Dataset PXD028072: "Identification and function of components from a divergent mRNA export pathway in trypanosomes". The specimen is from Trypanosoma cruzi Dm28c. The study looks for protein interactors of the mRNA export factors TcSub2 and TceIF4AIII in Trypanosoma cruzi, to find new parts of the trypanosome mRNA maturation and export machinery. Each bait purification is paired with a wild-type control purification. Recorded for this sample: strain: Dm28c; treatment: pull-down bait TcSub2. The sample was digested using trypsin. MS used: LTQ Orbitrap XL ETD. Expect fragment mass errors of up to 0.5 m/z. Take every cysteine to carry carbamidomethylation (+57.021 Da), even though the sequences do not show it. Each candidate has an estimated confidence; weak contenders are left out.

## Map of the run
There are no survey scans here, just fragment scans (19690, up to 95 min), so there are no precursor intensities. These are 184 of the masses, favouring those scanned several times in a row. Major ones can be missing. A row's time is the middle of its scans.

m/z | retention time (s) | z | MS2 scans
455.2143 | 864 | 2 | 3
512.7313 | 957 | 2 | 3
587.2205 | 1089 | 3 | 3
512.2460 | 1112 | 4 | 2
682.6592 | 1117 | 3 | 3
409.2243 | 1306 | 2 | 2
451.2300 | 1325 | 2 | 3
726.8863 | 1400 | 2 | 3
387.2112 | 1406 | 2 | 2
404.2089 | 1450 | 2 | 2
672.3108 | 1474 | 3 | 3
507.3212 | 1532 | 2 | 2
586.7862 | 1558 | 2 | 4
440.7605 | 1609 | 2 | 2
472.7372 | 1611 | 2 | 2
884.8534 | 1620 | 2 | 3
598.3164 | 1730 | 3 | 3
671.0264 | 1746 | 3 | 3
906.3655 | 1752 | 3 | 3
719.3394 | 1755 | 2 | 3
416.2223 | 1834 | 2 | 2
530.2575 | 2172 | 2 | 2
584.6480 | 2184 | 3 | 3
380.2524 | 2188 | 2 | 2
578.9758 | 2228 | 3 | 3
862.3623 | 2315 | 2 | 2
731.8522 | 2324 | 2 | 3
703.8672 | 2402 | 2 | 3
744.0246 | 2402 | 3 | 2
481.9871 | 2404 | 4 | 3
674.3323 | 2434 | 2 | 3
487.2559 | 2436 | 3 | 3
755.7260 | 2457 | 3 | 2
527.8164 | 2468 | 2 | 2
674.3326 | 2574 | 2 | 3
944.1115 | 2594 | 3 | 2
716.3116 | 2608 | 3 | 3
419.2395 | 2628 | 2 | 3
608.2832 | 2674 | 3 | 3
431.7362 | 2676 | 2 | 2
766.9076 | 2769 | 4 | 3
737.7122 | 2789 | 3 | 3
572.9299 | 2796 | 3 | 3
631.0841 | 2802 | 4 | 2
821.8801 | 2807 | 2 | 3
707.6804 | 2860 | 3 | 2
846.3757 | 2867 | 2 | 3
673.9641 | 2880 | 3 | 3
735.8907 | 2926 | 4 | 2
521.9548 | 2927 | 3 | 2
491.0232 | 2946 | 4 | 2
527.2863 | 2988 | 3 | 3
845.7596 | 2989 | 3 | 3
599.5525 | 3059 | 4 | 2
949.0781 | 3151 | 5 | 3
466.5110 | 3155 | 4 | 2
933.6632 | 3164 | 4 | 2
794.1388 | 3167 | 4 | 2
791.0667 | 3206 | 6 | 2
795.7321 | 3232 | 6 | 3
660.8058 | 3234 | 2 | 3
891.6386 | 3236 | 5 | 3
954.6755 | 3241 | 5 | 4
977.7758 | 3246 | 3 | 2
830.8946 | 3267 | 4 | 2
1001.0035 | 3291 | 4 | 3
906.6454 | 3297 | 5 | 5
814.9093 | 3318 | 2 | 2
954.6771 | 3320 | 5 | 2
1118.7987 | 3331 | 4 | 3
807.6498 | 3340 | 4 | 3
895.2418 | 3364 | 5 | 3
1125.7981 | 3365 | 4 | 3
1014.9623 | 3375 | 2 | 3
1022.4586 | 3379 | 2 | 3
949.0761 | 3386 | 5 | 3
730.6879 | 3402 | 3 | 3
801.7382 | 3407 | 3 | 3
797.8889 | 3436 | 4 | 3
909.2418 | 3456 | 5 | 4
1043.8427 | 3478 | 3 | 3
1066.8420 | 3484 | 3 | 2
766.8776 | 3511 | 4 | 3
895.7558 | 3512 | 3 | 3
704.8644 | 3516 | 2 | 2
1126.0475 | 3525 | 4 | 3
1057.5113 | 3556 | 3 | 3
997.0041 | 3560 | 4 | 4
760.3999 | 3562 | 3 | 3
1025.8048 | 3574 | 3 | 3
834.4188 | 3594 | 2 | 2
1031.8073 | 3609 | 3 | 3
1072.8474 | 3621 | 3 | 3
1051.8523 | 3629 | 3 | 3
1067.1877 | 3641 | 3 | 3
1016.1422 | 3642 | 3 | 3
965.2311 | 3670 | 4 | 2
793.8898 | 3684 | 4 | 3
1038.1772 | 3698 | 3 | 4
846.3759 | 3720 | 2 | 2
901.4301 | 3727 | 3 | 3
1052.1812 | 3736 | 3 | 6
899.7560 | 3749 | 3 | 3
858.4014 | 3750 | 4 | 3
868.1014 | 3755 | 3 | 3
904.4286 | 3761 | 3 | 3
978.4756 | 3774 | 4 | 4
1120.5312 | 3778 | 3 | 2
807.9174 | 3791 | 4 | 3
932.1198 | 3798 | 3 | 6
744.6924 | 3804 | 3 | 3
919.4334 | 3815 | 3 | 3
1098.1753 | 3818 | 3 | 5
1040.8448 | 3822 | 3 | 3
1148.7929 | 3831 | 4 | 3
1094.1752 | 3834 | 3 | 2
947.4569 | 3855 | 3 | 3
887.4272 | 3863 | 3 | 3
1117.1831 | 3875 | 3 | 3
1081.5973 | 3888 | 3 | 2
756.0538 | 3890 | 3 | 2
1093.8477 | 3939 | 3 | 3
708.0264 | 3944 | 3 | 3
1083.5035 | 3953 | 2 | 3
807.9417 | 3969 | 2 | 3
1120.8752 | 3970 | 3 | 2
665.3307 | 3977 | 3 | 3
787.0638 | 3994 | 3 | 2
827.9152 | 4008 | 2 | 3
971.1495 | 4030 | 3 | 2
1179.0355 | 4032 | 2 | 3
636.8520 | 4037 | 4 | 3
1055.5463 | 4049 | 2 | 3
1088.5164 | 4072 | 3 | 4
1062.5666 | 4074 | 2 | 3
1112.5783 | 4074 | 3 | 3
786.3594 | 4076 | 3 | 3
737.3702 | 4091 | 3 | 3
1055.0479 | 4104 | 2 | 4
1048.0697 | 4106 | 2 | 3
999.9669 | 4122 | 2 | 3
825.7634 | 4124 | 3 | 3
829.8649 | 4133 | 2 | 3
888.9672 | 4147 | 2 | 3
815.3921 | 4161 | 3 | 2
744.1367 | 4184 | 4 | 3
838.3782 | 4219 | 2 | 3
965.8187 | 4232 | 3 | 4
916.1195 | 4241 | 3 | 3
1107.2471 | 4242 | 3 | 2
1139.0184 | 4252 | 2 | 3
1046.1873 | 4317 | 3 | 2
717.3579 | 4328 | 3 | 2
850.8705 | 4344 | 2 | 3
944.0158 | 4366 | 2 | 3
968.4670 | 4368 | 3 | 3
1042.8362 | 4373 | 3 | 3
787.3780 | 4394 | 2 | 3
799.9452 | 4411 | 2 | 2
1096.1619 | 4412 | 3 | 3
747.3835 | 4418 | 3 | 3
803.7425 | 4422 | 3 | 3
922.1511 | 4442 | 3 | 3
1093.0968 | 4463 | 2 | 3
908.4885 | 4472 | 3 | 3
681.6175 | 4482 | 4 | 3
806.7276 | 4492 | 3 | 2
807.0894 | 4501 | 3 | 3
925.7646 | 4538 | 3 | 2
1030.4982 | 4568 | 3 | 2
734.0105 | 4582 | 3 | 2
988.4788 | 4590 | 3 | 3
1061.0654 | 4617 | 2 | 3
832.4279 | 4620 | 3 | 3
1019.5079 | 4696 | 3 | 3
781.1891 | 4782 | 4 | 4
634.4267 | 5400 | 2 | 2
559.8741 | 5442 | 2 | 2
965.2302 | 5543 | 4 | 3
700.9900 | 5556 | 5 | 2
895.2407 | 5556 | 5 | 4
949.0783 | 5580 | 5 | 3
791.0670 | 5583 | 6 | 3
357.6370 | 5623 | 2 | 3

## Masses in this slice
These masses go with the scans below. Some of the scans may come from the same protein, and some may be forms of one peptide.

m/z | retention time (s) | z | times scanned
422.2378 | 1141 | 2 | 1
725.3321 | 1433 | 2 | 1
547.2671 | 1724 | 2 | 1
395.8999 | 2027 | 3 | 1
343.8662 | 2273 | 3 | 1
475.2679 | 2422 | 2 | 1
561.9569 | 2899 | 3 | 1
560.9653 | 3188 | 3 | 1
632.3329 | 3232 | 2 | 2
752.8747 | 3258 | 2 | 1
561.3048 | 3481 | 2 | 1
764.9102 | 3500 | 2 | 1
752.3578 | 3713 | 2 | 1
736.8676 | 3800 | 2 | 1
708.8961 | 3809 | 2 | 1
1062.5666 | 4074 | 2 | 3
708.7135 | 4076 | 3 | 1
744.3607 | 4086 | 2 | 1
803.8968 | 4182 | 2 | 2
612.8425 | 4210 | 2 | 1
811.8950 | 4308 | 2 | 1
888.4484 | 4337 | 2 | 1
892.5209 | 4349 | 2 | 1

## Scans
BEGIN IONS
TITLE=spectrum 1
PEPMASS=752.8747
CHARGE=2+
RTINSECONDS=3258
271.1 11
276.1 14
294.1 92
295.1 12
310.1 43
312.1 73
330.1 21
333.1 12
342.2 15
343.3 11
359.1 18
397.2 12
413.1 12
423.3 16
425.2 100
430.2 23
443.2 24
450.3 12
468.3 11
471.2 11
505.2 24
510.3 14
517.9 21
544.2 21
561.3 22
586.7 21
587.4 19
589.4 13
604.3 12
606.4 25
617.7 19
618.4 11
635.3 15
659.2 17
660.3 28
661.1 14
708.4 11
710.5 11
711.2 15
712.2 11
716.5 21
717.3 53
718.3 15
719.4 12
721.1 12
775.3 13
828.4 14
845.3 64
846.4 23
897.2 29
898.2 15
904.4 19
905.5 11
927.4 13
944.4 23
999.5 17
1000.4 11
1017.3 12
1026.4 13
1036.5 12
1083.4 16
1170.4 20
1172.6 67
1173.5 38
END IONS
Labelled peaks:
* 1172.6 = y11
* 845.3 = y8
* 717.3 = y7
* 1173.5 = y11 isotope
* 660.3 = y6 or b6
* 846.4 = y8 isotope
* 944.4 = y9 or b9
* 430.2 = b4 or y4
* 561.3 = y5 or b5
* 544.2 = b5-17
* 359.1 = y3
* 423.3 = y8^2+
* 342.2 = y3-17
* 718.3 = y7 isotope
* 828.4 = b8-17 or y8-17
* 927.4 = b9-17 or y9-17
* 333.1 = b3
* 413.1 = b4-17
Peptide call: QGFPMVQGVMAPSR
Match confidence: 0.99
Source protein: 40S ribosomal protein S6 (TCDM_07959, V5B8X2)

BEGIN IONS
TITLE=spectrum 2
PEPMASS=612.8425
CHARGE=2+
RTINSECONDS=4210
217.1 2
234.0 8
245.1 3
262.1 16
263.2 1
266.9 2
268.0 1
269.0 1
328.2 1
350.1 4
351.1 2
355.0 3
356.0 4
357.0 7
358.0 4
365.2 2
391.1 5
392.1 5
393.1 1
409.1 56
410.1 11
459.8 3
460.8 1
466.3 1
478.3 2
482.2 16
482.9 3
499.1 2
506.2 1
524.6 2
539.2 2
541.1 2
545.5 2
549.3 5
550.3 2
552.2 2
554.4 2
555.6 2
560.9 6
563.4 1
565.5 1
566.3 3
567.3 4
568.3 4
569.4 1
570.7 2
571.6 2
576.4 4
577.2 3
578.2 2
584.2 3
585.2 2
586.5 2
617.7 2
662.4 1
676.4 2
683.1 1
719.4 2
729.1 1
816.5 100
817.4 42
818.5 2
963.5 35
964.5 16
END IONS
Labelled peaks:
* 816.5 = y8
* 409.1 = b3
* 817.4 = y8 isotope
* 963.5 = y9
* 262.1 = b2
* 964.5 = y9 isotope
* 482.2 = y9^2+
* 410.1 = b3 isotope
* 234.0 = a2
* 391.1 = b3-18
* 549.3 = y5
* 245.1 = b2-17
* 478.3 = y4
* 719.4 = y7
* 365.2 = y3
* 550.3 = y5 isotope
Peptide call: NFFPGLALFAK
Match confidence: 0.99
Source protein: Letm1 RBD domain-containing protein (TCDM_04206, V5DIA8)

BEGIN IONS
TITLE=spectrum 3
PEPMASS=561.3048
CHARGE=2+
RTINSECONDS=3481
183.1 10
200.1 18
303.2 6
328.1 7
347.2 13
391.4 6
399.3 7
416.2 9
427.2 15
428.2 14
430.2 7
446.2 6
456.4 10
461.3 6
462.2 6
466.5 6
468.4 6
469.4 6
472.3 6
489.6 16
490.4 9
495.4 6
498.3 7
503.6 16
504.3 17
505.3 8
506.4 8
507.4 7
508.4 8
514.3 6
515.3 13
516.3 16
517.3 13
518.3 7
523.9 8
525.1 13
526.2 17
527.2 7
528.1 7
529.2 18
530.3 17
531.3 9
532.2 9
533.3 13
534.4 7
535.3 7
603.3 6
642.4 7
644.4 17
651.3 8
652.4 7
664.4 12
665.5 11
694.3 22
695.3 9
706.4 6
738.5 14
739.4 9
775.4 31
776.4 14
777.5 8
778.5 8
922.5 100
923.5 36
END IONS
Labelled peaks:
* 922.5 = y8
* 923.5 = y8 isotope
* 775.4 = y7
* 200.1 = b2
* 529.2 = y5
* 644.4 = y6
* 776.4 = y7 isotope
* 347.2 = b3
* 183.1 = b2-17
* 416.2 = y4
* 399.3 = y4-17
* 303.2 = y3
Peptide call: AQFMDIIGVK
Match confidence: 0.99
Source protein: Paraflagellar rod protein 3 (TCDM_07792, V5BDW8)

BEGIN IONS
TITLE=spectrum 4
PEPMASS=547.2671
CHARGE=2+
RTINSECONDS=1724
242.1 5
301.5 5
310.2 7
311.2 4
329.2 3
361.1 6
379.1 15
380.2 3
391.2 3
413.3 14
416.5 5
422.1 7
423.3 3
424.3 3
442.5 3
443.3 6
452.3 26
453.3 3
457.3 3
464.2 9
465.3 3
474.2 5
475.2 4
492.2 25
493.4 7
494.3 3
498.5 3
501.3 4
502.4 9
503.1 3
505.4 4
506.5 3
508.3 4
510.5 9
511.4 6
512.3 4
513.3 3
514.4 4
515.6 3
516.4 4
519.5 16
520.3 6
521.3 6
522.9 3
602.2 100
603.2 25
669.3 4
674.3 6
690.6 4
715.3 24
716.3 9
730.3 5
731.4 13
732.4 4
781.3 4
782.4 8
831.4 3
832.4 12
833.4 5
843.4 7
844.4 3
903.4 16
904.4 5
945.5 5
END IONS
Labelled peaks:
* 602.2 = y5
* 492.2 = b4
* 603.2 = y5 isotope
* 715.3 = y6
* 379.1 = b3
* 413.3 = y7-18^2+
* 464.2 = a4
* 716.3 = y6 isotope
* 493.4 = b4 isotope
* 843.4 = y7
* 361.1 = b3-18
* 474.2 = b4-18
* 844.4 = y7 isotope
* 391.2 = y3
* 380.2 = b3 isotope
Peptide call: YSQLPNSER
Match confidence: 0.95
Source protein: Putative kinetoplast DNA-associated protein (C3747_33g1094c, A0A2V2X4B3)

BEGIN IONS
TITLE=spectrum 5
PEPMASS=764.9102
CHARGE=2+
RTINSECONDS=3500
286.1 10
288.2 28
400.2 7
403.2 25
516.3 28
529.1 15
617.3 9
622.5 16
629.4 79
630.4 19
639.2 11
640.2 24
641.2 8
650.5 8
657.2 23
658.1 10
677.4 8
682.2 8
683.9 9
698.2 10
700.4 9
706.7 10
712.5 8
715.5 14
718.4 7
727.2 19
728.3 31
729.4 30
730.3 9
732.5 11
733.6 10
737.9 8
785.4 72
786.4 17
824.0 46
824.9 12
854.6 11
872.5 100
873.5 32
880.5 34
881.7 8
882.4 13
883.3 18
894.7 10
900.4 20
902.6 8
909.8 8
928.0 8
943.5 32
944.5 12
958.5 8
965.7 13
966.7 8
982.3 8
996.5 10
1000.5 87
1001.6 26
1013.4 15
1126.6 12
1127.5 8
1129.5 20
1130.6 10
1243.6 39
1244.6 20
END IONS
Labelled peaks:
* 872.5 = y8
* 1000.5 = y10
* 629.4 = y5
* 785.4 = y7
* 1243.6 = y12
* 943.5 = y9
* 873.5 = y8 isotope
* 728.3 = y6
* 516.3 = y4
* 288.2 = y2
* 1001.6 = y10 isotope
* 403.2 = y3
* 640.2 = b6-17
* 657.2 = b6
* 900.4 = b9
* 1129.5 = y11
* 1244.6 = y12 isotope
* 630.4 = y5 isotope
* 727.2 = b7-17
* 883.3 = b9-17
* 786.4 = y7 isotope
* 622.5 = y12^2+
* 1013.4 = b10
* 529.1 = b4
* 715.5 = y13^2+
* 882.4 = b9-18
* 1126.6 = b11
* 944.5 = y9 isotope
* 639.2 = b6-18
* 658.1 = b6 isotope
* 1130.6 = y11 isotope
* 996.5 = b10-17
* 286.1 = b2
* 1127.5 = b11 isotope
* 641.2 = b6-17 isotope
* 400.2 = b3
Peptide call: VWNEGASGVIIDLR
Match confidence: 0.99
Source protein: a variant or close relative of Uncharacterized protein (TCDM_08698, V5BGB6)

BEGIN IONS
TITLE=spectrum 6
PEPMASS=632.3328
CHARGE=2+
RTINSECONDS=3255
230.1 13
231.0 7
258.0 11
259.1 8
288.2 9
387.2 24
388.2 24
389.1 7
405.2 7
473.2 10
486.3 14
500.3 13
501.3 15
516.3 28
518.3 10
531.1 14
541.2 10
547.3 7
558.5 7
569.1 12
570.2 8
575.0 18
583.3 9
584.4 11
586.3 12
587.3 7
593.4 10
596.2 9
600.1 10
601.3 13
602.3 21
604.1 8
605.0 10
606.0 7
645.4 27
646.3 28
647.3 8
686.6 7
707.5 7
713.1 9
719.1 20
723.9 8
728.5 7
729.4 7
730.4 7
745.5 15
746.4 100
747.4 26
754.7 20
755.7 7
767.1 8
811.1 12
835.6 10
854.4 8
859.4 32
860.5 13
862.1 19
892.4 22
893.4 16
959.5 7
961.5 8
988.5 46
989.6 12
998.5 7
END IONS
Labelled peaks:
* 746.4 = y6
* 988.5 = y8
* 859.4 = y7
* 516.3 = y4
* 645.4 = y5
* 747.4 = y6 isotope
* 388.2 = b3-17
* 387.2 = b3-18 or y3
* 602.3 = b5-17
* 501.3 = b4-17
* 500.3 = b4-18
* 601.3 = b5-18
* 860.5 = y7 isotope
* 989.6 = y8 isotope
* 518.3 = b4
* 288.2 = y2
* 389.1 = b3-17 isotope
* 730.4 = b6-18
* 729.4 = y6-17
* 959.5 = b8-17
* 405.2 = b3
* 728.5 = y6-18
Peptide call: QFEITEEVLR
Match confidence: 0.99
Source protein: 40S ribosomal protein S6 (TCDM_07959, V5B8X2)

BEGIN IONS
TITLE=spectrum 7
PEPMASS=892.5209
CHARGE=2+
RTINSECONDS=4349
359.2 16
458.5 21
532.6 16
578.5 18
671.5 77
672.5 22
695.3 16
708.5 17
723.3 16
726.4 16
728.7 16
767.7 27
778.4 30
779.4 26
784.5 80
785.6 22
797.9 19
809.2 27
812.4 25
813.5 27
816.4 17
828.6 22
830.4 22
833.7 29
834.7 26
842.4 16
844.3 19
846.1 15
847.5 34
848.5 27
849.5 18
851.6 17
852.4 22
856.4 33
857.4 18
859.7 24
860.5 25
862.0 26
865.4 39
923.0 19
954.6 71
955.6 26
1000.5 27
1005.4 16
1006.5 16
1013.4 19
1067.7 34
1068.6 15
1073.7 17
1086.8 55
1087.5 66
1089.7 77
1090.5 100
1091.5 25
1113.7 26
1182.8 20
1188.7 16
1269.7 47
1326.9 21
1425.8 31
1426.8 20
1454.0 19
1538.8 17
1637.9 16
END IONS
Labelled peaks:
* 784.5 = y7
* 671.5 = y6
* 954.6 = y9
* 1269.7 = y12
* 1067.7 = y10
* 1425.8 = b14
* 1000.5 = b10
* 955.6 = y9 isotope
* 1113.7 = b11
* 812.4 = b8-18
* 785.6 = y7 isotope
* 830.4 = b8
* 672.5 = y6 isotope
* 458.5 = y4
* 1182.8 = y11
* 1426.8 = b14 isotope
* 1454.0 = y14
* 1538.8 = b15
* 359.2 = y3
* 1637.9 = b16
* 1068.6 = y10 isotope
Peptide call: GCILASDIAVLNVVIVK
Match confidence: 0.99
Source protein: 40S ribosomal protein S6 (TCDM_07959, V5B8X2)

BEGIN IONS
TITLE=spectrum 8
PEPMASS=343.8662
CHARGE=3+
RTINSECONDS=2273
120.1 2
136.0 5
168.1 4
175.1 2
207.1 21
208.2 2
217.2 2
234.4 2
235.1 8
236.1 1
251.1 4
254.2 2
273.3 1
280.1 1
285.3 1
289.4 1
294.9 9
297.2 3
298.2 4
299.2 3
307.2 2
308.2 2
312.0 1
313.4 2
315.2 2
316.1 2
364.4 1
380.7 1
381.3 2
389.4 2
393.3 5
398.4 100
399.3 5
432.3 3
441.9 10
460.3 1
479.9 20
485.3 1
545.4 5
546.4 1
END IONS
Labelled peaks:
* 398.4 = y7^2+
* 207.1 = a2
* 479.9 = y8^2+
* 235.1 = b2
* 136.0 = imm Y
* 545.4 = y5
* 432.3 = y4
* 389.4 = y7-18^2+
* 315.2 = y3-18
* 546.4 = y5 isotope
Peptide call: AYLHLVGTR
Match confidence: 0.98
Source protein: 40S ribosomal protein S6 (TCDM_07959, V5B8X2)

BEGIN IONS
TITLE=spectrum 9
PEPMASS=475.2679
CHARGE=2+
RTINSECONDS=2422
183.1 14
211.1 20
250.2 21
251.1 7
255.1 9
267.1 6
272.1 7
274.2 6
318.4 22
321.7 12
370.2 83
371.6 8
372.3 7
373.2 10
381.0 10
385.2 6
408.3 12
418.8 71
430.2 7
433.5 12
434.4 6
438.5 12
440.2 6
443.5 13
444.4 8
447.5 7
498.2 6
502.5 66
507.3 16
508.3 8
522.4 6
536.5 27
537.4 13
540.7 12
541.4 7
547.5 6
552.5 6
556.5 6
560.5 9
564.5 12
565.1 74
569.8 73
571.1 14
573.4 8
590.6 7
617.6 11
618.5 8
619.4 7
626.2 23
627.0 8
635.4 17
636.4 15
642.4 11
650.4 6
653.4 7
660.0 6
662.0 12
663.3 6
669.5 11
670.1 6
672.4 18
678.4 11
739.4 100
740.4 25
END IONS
Labelled peaks: -
Peptide call: not identified

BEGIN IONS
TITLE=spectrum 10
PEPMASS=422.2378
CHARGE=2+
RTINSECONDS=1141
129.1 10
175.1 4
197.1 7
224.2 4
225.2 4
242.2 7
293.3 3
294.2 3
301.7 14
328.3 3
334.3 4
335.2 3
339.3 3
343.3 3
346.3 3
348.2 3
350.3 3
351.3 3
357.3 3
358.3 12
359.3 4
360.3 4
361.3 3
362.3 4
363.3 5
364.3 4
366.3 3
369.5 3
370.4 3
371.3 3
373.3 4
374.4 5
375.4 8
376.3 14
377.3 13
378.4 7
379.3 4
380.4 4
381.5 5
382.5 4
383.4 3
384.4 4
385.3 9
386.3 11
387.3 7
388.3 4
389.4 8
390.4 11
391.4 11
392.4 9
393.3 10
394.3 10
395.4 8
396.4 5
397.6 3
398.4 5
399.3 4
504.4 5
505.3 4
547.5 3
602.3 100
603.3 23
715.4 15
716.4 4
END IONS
Labelled peaks:
* 602.3 = y5
* 603.3 = y5 isotope
* 715.4 = y6
* 301.7 = y5^2+
* 358.3 = y6^2+
* 242.2 = b2
* 716.4 = y6 isotope
* 224.2 = b2-18
* 175.1 = y1
* 339.3 = b3
Peptide call: KLPNSER
Match confidence: 0.70
Not ruled out: anything else (prob. 0.30)
Source protein: a variant or close relative of Putative kinetoplast DNA-associated protein (C3747_33g1094c, A0A2V2X4B3), if the peptide is right

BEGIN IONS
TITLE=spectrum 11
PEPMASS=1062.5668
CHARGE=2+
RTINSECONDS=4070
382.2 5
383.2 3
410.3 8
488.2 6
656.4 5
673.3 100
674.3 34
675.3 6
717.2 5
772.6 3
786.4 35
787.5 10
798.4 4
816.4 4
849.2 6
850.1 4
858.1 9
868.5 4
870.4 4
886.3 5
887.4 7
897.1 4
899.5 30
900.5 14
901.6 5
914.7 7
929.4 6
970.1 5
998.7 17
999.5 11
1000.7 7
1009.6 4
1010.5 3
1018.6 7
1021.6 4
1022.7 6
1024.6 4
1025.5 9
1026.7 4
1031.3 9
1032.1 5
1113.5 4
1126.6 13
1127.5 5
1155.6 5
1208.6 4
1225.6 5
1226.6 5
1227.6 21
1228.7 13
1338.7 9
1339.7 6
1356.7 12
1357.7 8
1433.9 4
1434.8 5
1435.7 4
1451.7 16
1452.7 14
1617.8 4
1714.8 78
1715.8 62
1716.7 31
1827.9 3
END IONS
Labelled peaks:
* 673.3 = y7
* 1714.8 = y16
* 1715.8 = y16 isotope
* 786.4 = y8
* 674.3 = y7 isotope
* 899.5 = y9
* 1227.6 = y12
* 998.7 = y10
* 1451.7 = b13
* 900.5 = y9 isotope
* 1452.7 = b13 isotope
* 1126.6 = y11 or b10
* 1228.7 = y12 isotope
* 1356.7 = y13
* 787.5 = y8 isotope
* 1338.7 = b12
* 858.1 = y16^2+
* 410.3 = b4
* 1357.7 = y13 isotope
* 488.2 = y5-17
* 382.2 = a4
* 656.4 = y7-17
* 1225.6 = b11
* 1434.8 = b13-17
* 1617.8 = y15
* 1208.6 = b11-17
* 1435.7 = b13-17 isotope
* 1827.9 = y17
Peptide call: APQIPNFETQVLLPAMGAAR
Match confidence: 0.99
Source protein: a variant or close relative of Uncharacterized protein (TCDM_08698, V5BGB6)

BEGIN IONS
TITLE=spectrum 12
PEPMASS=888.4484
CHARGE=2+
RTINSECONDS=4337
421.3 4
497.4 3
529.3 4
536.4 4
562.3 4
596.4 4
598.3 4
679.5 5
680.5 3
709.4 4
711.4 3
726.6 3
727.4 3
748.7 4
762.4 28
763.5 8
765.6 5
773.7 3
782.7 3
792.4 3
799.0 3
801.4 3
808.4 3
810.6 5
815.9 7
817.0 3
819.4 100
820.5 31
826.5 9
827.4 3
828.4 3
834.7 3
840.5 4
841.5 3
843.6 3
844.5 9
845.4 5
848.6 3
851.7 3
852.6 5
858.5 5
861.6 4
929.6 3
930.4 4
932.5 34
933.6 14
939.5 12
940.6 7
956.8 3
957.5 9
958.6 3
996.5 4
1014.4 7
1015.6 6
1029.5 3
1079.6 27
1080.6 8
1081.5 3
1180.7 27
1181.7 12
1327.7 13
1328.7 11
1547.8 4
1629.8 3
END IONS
Labelled peaks:
* 819.4 = y7
* 932.5 = y8
* 820.5 = y7 isotope
* 762.4 = y6
* 1180.7 = y10
* 1079.6 = y9
* 933.6 = y8 isotope
* 1327.7 = y11
* 1181.7 = y10 isotope
* 939.5 = b8-18
* 1328.7 = y11 isotope
* 957.5 = b8
* 844.5 = b7
* 826.5 = b7-18
* 763.5 = y6 isotope
* 1080.6 = y9 isotope
* 1014.4 = b9
* 940.6 = b8-18 isotope
* 1015.6 = b9 isotope
* 845.4 = b7 isotope
* 421.3 = a4
* 996.5 = b9-18
* 1547.8 = y13
* 536.4 = y4
* 596.4 = b5
* 958.6 = b8 isotope
* 1629.8 = b14
* 801.4 = y7-18
* 827.4 = b7-18 isotope
Peptide call: VEGYFTFLGPEFLEK
Match confidence: 0.99
Source protein: Letm1 RBD domain-containing protein (TCDM_04206, V5DIA8)

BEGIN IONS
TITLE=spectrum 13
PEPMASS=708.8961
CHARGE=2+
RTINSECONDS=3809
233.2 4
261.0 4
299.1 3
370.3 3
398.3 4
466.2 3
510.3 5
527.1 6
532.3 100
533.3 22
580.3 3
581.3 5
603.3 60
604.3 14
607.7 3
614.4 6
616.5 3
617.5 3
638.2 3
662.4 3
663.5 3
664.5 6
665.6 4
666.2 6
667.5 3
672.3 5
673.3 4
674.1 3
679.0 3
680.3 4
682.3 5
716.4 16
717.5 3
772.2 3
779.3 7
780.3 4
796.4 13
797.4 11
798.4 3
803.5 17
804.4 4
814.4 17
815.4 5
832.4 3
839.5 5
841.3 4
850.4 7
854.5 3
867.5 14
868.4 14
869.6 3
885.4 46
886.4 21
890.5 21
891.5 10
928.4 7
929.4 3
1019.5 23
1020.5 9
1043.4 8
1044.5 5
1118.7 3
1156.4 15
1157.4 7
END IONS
Labelled peaks:
* 532.3 = y4
* 603.3 = y5
* 885.4 = b9
* 1019.5 = y9
* 533.3 = y4 isotope
* 886.4 = b9 isotope
* 890.5 = y8
* 803.5 = y7
* 814.4 = b8
* 716.4 = y6
* 868.4 = b9-17
* 604.3 = y5 isotope
* 867.5 = b9-18
* 796.4 = b8-18
* 891.5 = y8 isotope
* 1020.5 = y9 isotope
* 614.4 = b6
* 815.4 = b8 isotope
* 398.3 = b4
* 804.4 = y7 isotope
* 1118.7 = y10
* 717.5 = y6 isotope
* 299.1 = b3
Peptide call: ALNVESSLAPLFR
Match confidence: 0.99
Source protein: Uncharacterized protein (TCDM_08151, V5ASY8)

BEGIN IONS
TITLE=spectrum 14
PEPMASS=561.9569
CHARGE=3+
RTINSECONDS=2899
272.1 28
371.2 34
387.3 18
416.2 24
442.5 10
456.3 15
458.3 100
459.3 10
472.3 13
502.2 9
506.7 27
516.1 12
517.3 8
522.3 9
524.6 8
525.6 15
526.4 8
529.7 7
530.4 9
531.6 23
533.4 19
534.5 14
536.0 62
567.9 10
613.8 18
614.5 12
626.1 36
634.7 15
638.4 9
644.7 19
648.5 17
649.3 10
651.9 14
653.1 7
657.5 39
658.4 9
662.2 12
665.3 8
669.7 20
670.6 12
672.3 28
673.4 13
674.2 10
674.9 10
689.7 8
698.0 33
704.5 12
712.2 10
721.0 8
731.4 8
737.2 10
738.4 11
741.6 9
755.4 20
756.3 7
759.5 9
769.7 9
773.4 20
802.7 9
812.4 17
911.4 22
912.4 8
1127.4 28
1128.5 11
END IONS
Labelled peaks:
* 458.3 = y4
* 657.5 = b13^2+
* 371.2 = y3
* 698.0 = b14-18^2+
* 272.1 = y2
* 672.3 = y6
* 1127.4 = b11
* 506.7 = b10^2+
* 416.2 = b4
* 911.4 = b9
* 755.4 = b7 or b15^2+
* 773.4 = y7
* 387.3 = y7^2+
* 613.8 = b12^2+
* 812.4 = b8
* 648.5 = b13-18^2+
* 456.3 = b9^2+ or y9-18^2+
* 673.4 = y6 isotope
* 1128.5 = b11 isotope
* 459.3 = y4 isotope
* 529.7 = y10^2+
Peptide call: TGEQPIEGVTDVSVPR
Match confidence: 0.99
Source protein: 40S ribosomal protein S6 (TCDM_07959, V5B8X2)

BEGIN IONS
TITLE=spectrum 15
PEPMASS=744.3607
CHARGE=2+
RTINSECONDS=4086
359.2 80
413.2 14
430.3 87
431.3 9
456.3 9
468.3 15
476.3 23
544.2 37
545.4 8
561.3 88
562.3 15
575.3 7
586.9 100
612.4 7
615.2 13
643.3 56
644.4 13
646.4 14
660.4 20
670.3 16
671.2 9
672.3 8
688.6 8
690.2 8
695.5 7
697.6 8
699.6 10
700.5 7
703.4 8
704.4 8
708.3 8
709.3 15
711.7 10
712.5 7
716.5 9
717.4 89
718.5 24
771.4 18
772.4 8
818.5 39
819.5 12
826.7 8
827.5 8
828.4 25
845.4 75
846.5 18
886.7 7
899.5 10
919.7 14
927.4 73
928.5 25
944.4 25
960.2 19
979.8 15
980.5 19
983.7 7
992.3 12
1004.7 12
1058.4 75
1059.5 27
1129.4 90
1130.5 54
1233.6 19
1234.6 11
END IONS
Compared with scan 1, the neutral mass is about 17.03 Da lighter. The peaks in common include scan 1's y3, y7 and y8.
Labelled peaks:
* 586.9 = y11^2+
* 1129.4 = b11
* 717.4 = y7
* 561.3 = y5
* 430.3 = y4
* 359.2 = y3
* 1058.4 = b10
* 845.4 = y8
* 927.4 = b9
* 643.3 = b6
* 1130.5 = b11 isotope
* 544.2 = b5
* 1059.5 = b10 isotope
* 928.5 = b9 isotope
* 944.4 = y9
* 828.4 = b8
* 718.5 = y7 isotope
* 660.4 = y6
* 771.4 = b7
* 846.5 = y8 isotope
* 562.3 = y5 isotope
* 413.2 = b4
* 615.2 = a6
* 644.4 = b6 isotope
* 431.3 = y4 isotope
* 545.4 = b5 isotope
* 772.4 = b7 isotope
Peptide call: [Gln->pyro-Glu]-QGFPMVQGVMAPSR
Match confidence: 0.99
Source protein: 40S ribosomal protein S6 (TCDM_07959, V5B8X2)

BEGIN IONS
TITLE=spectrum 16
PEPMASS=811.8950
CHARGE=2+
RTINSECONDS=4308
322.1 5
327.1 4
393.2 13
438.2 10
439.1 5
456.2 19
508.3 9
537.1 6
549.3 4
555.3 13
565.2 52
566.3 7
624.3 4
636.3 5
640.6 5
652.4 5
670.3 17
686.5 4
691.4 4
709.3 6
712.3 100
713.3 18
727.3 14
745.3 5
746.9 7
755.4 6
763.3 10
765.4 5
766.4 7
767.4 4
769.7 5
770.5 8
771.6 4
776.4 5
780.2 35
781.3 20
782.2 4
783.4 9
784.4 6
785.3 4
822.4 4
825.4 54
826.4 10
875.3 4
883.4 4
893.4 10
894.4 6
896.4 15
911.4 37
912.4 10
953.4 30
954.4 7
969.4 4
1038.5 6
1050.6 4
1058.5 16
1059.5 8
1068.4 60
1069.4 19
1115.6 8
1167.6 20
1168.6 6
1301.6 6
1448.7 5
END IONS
Labelled peaks:
* 712.3 = y6
* 1068.4 = y10
* 825.4 = y7
* 565.2 = y5
* 911.4 = b9
* 953.4 = y9
* 1167.6 = y11
* 1069.4 = y10 isotope
* 456.2 = b4
* 713.3 = y6 isotope
* 670.3 = b6
* 1058.5 = b10
* 896.4 = y8
* 727.3 = b7
* 555.3 = b5
* 393.2 = y3
* 912.4 = b9 isotope
* 438.2 = b4-18
* 893.4 = b9-18
* 826.4 = y7 isotope
* 508.3 = y4
* 1115.6 = b11
* 1059.5 = b10 isotope
* 566.3 = y5 isotope
* 954.4 = y9 isotope
* 1168.6 = y11 isotope
* 1301.6 = b13
* 709.3 = b7-18
* 652.4 = b6-18
* 322.1 = y2
* 1448.7 = b14
* 327.1 = b3
* 1050.6 = y10-18
Peptide call: [Acetyl]-LGNEVDGAIFGDAFR
Match confidence: 0.40
Not ruled out: anything else (prob. 0.60)
Source protein: 40S ribosomal protein S6 (TCDM_07959, V5B8X2), if the peptide is right

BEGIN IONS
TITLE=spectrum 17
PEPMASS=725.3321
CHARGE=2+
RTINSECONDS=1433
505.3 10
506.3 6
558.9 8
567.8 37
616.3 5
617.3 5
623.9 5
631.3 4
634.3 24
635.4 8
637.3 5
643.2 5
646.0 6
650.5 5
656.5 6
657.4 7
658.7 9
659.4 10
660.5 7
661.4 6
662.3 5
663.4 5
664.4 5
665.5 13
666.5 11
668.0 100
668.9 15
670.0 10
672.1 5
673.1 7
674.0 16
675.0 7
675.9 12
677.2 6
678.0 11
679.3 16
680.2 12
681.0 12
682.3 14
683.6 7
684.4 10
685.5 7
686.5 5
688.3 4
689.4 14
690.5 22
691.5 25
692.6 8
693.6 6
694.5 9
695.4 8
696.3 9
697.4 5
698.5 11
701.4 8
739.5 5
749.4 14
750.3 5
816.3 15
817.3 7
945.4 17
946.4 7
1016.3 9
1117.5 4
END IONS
Labelled peaks:
* 668.0 = y13^2+
* 567.8 = y11^2+
* 634.3 = y6
* 945.4 = b9
* 816.3 = b8
* 749.4 = y7
* 505.3 = y5
* 1016.3 = b10
* 635.4 = y6 isotope
* 701.4 = b7
* 817.3 = b8 isotope
* 946.4 = b9 isotope
* 616.3 = y6-18
* 750.3 = y7 isotope
* 1117.5 = y11-17
Peptide call: DAETAGRDEASATR
Match confidence: 0.90
Source protein: Uncharacterized protein (TCDM_08698, V5BGB6)

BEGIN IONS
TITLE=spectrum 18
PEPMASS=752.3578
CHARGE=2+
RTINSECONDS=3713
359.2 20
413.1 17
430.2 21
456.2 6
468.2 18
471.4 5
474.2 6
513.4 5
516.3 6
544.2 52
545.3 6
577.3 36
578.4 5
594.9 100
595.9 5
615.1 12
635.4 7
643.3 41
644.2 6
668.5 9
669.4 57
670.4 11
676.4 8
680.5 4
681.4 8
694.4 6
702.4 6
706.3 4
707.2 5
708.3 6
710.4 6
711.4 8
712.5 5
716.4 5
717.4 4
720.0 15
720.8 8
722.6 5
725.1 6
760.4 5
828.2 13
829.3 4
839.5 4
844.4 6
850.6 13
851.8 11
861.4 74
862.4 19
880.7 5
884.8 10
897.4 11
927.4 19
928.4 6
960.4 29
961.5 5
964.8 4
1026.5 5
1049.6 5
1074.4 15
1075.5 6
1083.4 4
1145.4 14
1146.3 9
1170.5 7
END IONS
Against scan 15, the neutral mass is about 15.99 Da heavier. The peaks in common include that scan's b4, b5, b6, b8, b9, y3 and y4. Moved by the same mass: that scan's b10 to 1074.4, b11 to 1145.4, y5 to 577.3, y6 to 676.4, y8 to 861.4.
Labelled peaks:
* 594.9 = y11^2+
* 861.4 = y8
* 544.2 = b5
* 643.3 = b6
* 577.3 = y5
* 960.4 = y9
* 430.2 = y4
* 359.2 = y3
* 927.4 = b9
* 862.4 = y8 isotope
* 413.1 = b4
* 1074.4 = b10
* 1145.4 = b11
* 828.2 = b8
* 668.5 = y12^2+
* 1146.3 = b11 isotope
* 676.4 = y6
* 1170.5 = y11-18
* 545.3 = b5 isotope
* 928.4 = b9 isotope
* 644.2 = b6 isotope
* 1075.5 = b10 isotope
* 516.3 = a5
* 844.4 = y8-17
* 716.4 = y7-17
* 961.5 = y9 isotope
* 578.4 = y5 isotope
* 829.3 = b8 isotope
Peptide call: [Gln->pyro-Glu]-QGFPMVQGVM[Oxidation]APSR
Match confidence: 0.99
Source protein: 40S ribosomal protein S6 (TCDM_07959, V5B8X2)

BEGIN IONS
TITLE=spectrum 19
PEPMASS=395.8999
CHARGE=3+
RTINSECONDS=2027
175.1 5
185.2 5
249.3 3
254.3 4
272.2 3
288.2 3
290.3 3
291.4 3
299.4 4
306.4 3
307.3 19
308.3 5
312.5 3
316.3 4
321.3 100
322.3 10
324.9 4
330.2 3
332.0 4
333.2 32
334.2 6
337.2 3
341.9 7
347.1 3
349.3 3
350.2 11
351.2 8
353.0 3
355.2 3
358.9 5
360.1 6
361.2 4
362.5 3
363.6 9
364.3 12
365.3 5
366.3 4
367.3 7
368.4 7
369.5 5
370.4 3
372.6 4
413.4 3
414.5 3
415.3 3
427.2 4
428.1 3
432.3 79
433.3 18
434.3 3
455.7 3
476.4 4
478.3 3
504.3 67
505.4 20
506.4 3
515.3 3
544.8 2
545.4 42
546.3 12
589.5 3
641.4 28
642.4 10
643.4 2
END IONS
Labelled peaks:
* 321.3 = b5^2+
* 432.3 = y4
* 504.3 = b4
* 545.4 = y5
* 333.2 = y3
* 641.4 = b5
* 505.4 = b4 isotope
* 433.3 = y4 isotope
* 546.3 = y5 isotope
* 642.4 = b5 isotope
* 175.1 = y1
Peptide call: RAYLHLVGTR
Match confidence: 0.99
Source protein: 40S ribosomal protein S6 (TCDM_07959, V5B8X2)

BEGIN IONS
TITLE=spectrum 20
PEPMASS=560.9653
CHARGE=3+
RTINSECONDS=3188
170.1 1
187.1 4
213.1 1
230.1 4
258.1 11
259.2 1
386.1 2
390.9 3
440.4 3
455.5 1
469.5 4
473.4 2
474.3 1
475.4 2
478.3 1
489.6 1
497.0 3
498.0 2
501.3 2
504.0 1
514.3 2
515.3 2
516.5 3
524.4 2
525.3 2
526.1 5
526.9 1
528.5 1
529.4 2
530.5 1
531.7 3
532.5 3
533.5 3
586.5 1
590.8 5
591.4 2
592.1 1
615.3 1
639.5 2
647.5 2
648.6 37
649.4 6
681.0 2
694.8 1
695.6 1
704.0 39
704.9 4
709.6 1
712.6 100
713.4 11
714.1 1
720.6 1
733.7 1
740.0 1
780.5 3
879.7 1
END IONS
Labelled peaks:
* 712.6 = y13^2+
* 648.6 = y12^2+
* 258.1 = b2
* 230.1 = a2
* 497.0 = y9^2+
* 390.9 = y7^2+
* 440.4 = y8^2+
* 780.5 = y7
* 473.4 = y4
* 386.1 = b3
* 474.3 = y4 isotope
Peptide call: AWQDSTLVGHIANLR
Match confidence: 0.98
Source protein: a variant or close relative of Uncharacterized protein (TCDM_08698, V5BGB6)

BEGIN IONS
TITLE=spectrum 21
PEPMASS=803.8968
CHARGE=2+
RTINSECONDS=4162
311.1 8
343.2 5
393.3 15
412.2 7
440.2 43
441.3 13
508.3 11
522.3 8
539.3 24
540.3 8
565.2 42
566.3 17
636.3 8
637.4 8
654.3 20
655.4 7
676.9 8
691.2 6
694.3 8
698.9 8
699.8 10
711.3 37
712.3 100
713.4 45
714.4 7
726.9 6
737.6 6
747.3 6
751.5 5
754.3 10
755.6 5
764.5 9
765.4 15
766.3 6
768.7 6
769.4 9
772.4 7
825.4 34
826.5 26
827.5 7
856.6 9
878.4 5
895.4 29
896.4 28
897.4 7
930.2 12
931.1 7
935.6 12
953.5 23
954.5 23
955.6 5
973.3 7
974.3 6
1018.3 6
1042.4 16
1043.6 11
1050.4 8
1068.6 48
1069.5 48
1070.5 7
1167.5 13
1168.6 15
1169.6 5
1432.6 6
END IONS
Labelled peaks:
* 712.3 = y6
* 1068.6 = y10
* 713.4 = y6 isotope
* 440.2 = b4
* 565.2 = y5
* 711.3 = b7
* 825.4 = y7
* 895.4 = b9
* 896.4 = y8
* 539.3 = b5
* 953.5 = y9
* 654.3 = b6
* 566.3 = y5 isotope
* 1042.4 = b10
* 393.3 = y3
* 765.4 = b8-17
* 1167.5 = y11
* 441.3 = b4 isotope
* 508.3 = y4
* 522.3 = b5-17
* 540.3 = b5 isotope
* 694.3 = b7-17 or y6-18
* 637.4 = b6-17
* 1050.4 = y10-18
* 311.1 = b3
* 636.3 = b6-18
* 655.4 = b6 isotope
* 897.4 = y8 isotope
* 412.2 = a4
* 766.3 = b8-17 isotope
* 1432.6 = b14
Peptide call: [Delta:H(2)C(2)]-LGNEVDGAIFGDAFR
Match confidence: 0.85
Not ruled out: anything else (prob. 0.15)
Source protein: 40S ribosomal protein S6 (TCDM_07959, V5B8X2)

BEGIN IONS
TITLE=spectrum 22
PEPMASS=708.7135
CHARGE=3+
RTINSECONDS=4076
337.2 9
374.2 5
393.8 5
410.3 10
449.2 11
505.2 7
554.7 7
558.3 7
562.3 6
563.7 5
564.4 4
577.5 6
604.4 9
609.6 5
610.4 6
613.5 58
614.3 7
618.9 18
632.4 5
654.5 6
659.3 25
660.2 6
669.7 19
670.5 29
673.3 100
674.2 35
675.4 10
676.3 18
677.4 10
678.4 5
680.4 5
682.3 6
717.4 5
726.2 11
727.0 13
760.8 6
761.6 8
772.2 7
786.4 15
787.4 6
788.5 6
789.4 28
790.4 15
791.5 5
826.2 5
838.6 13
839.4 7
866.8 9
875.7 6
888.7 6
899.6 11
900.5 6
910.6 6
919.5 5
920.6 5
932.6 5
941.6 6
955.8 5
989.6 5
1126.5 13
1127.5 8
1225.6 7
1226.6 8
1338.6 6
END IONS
The same neutral mass as scan 11, in a different charge state and at about the same time. Shared peaks include scan 11's b4, b11, b12, y7, y8 and y9.
Labelled peaks:
* 673.3 = y7
* 613.5 = b11^2+
* 674.2 = y7 isotope
* 669.7 = b12^2+ or y13-18^2+
* 786.4 = y8
* 1126.5 = b10 or y11
* 726.2 = b13^2+
* 449.2 = b8^2+
* 899.6 = y9
* 410.3 = b4
* 337.2 = y7^2+
* 604.4 = b11-18^2+ or b6-17
* 1225.6 = b11
* 505.2 = y5
* 558.3 = y6-18
* 787.4 = y8 isotope
* 900.5 = y9 isotope
* 1338.6 = b12
* 393.8 = y8^2+
* 374.2 = y4
Peptide call: APQIPNFETQVLLPAMGAAR
Match confidence: 0.99
Source protein: a variant or close relative of Uncharacterized protein (TCDM_08698, V5BGB6)

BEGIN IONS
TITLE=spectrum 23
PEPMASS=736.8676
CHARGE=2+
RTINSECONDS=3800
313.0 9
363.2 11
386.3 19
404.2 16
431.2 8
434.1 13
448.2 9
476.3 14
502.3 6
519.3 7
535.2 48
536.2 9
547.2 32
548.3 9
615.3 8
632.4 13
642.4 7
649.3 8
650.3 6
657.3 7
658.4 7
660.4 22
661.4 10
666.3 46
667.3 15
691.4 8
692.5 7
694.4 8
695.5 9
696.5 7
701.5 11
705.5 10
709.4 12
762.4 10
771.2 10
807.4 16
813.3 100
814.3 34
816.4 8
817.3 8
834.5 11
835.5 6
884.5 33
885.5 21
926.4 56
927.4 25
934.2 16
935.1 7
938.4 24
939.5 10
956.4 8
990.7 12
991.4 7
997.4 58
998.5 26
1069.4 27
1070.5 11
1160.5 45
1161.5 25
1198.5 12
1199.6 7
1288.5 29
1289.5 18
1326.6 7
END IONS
Labelled peaks:
* 813.3 = y6
* 997.4 = y8
* 926.4 = y7
* 535.2 = y4
* 666.3 = y5
* 1160.5 = y9
* 814.3 = y6 isotope
* 547.2 = b6
* 1288.5 = y11
* 1069.4 = b10
* 998.5 = y8 isotope
* 1161.5 = y9 isotope
* 927.4 = y7 isotope
* 938.4 = b9
* 660.4 = b7
* 1289.5 = y11 isotope
* 404.2 = y3
* 807.4 = b8
* 667.3 = y5 isotope
* 476.3 = b5
* 1198.5 = b11
* 1070.5 = b10 isotope
* 701.5 = y12^2+
* 939.5 = b9 isotope
* 661.4 = b7 isotope
* 548.3 = b6 isotope
* 313.0 = b4
* 448.2 = a5
* 536.2 = y4 isotope
* 649.3 = y5-17
* 1326.6 = b12
* 519.3 = a6
* 642.4 = b7-18
* 1199.6 = b11 isotope
Peptide call: AIGAYALFMMEQK
Match confidence: 0.99
Source protein: Putative kinetoplast DNA-associated protein (C3747_33g1094c, A0A2V2X4B3)

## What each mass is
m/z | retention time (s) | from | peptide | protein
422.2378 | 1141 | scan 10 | KLPNSER (uncertain) | a variant or close relative of Putative kinetoplast DNA-associated protein (A0A2V2X4B3), if the peptide is right
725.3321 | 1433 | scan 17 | DAETAGRDEASATR | Uncharacterized protein (V5BGB6)
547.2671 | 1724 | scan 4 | YSQLPNSER | Putative kinetoplast DNA-associated protein (A0A2V2X4B3)
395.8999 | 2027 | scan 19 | RAYLHLVGTR | 40S ribosomal protein S6 (V5B8X2)
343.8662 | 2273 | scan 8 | AYLHLVGTR | 40S ribosomal protein S6 (V5B8X2)
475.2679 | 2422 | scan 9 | unassigned | -
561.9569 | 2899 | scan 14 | TGEQPIEGVTDVSVPR | 40S ribosomal protein S6 (V5B8X2)
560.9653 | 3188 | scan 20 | AWQDSTLVGHIANLR | a variant or close relative of Uncharacterized protein (V5BGB6)
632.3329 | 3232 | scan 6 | QFEITEEVLR | 40S ribosomal protein S6 (V5B8X2)
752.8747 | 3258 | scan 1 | QGFPMVQGVMAPSR | 40S ribosomal protein S6 (V5B8X2)
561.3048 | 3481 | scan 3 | AQFMDIIGVK | Paraflagellar rod protein 3 (V5BDW8)
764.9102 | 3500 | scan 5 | VWNEGASGVIIDLR | a variant or close relative of Uncharacterized protein (V5BGB6)
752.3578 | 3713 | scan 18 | [Gln->pyro-Glu]-QGFPMVQGVM[Oxidation]APSR | 40S ribosomal protein S6 (V5B8X2)
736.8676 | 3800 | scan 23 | AIGAYALFMMEQK | Putative kinetoplast DNA-associated protein (A0A2V2X4B3)
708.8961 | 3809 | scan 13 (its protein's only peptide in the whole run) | ALNVESSLAPLFR | Uncharacterized protein (V5ASY8) (rests on one peptide)
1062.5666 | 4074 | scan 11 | APQIPNFETQVLLPAMGAAR | a variant or close relative of Uncharacterized protein (V5BGB6)
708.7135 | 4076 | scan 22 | APQIPNFETQVLLPAMGAAR | a variant or close relative of Uncharacterized protein (V5BGB6)
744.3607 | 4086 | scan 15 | [Gln->pyro-Glu]-QGFPMVQGVMAPSR | 40S ribosomal protein S6 (V5B8X2)
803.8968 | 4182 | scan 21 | [Delta:H(2)C(2)]-LGNEVDGAIFGDAFR | 40S ribosomal protein S6 (V5B8X2)
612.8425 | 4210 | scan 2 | NFFPGLALFAK | Letm1 RBD domain-containing protein (V5DIA8)
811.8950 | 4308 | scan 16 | [Acetyl]-LGNEVDGAIFGDAFR (only a guess) | 40S ribosomal protein S6 (V5B8X2), if the peptide is right
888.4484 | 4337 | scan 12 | VEGYFTFLGPEFLEK | Letm1 RBD domain-containing protein (V5DIA8)
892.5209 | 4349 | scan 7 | GCILASDIAVLNVVIVK | 40S ribosomal protein S6 (V5B8X2)

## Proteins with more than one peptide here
- Scans 1, 6, 7, 8, 14, 15, 18, 19 and 21: 7 peptides of 40S ribosomal protein S6 (TCDM_07959, V5B8X2). These scans cover residues 15-24, 33-47, 60-73, 102-134 and 210-219 of its 250 residues. Scan 16 may belong here too.
- Scans 2 and 12: 2 peptides of Letm1 RBD domain-containing protein (TCDM_04206, V5DIA8). These scans cover residues 14-24 and 292-306 of its 395 residues.
- Scans 4 and 23: 2 peptides of Putative kinetoplast DNA-associated protein (C3747_33g1094c, A0A2V2X4B3). These scans cover residues 10-22 and 97-105 of its 128 residues. Scan 10 may belong here too.
- Scans 5, 11, 17, 20 and 22: 4 peptides of Uncharacterized protein (TCDM_08698, V5BGB6) or of its close relatives.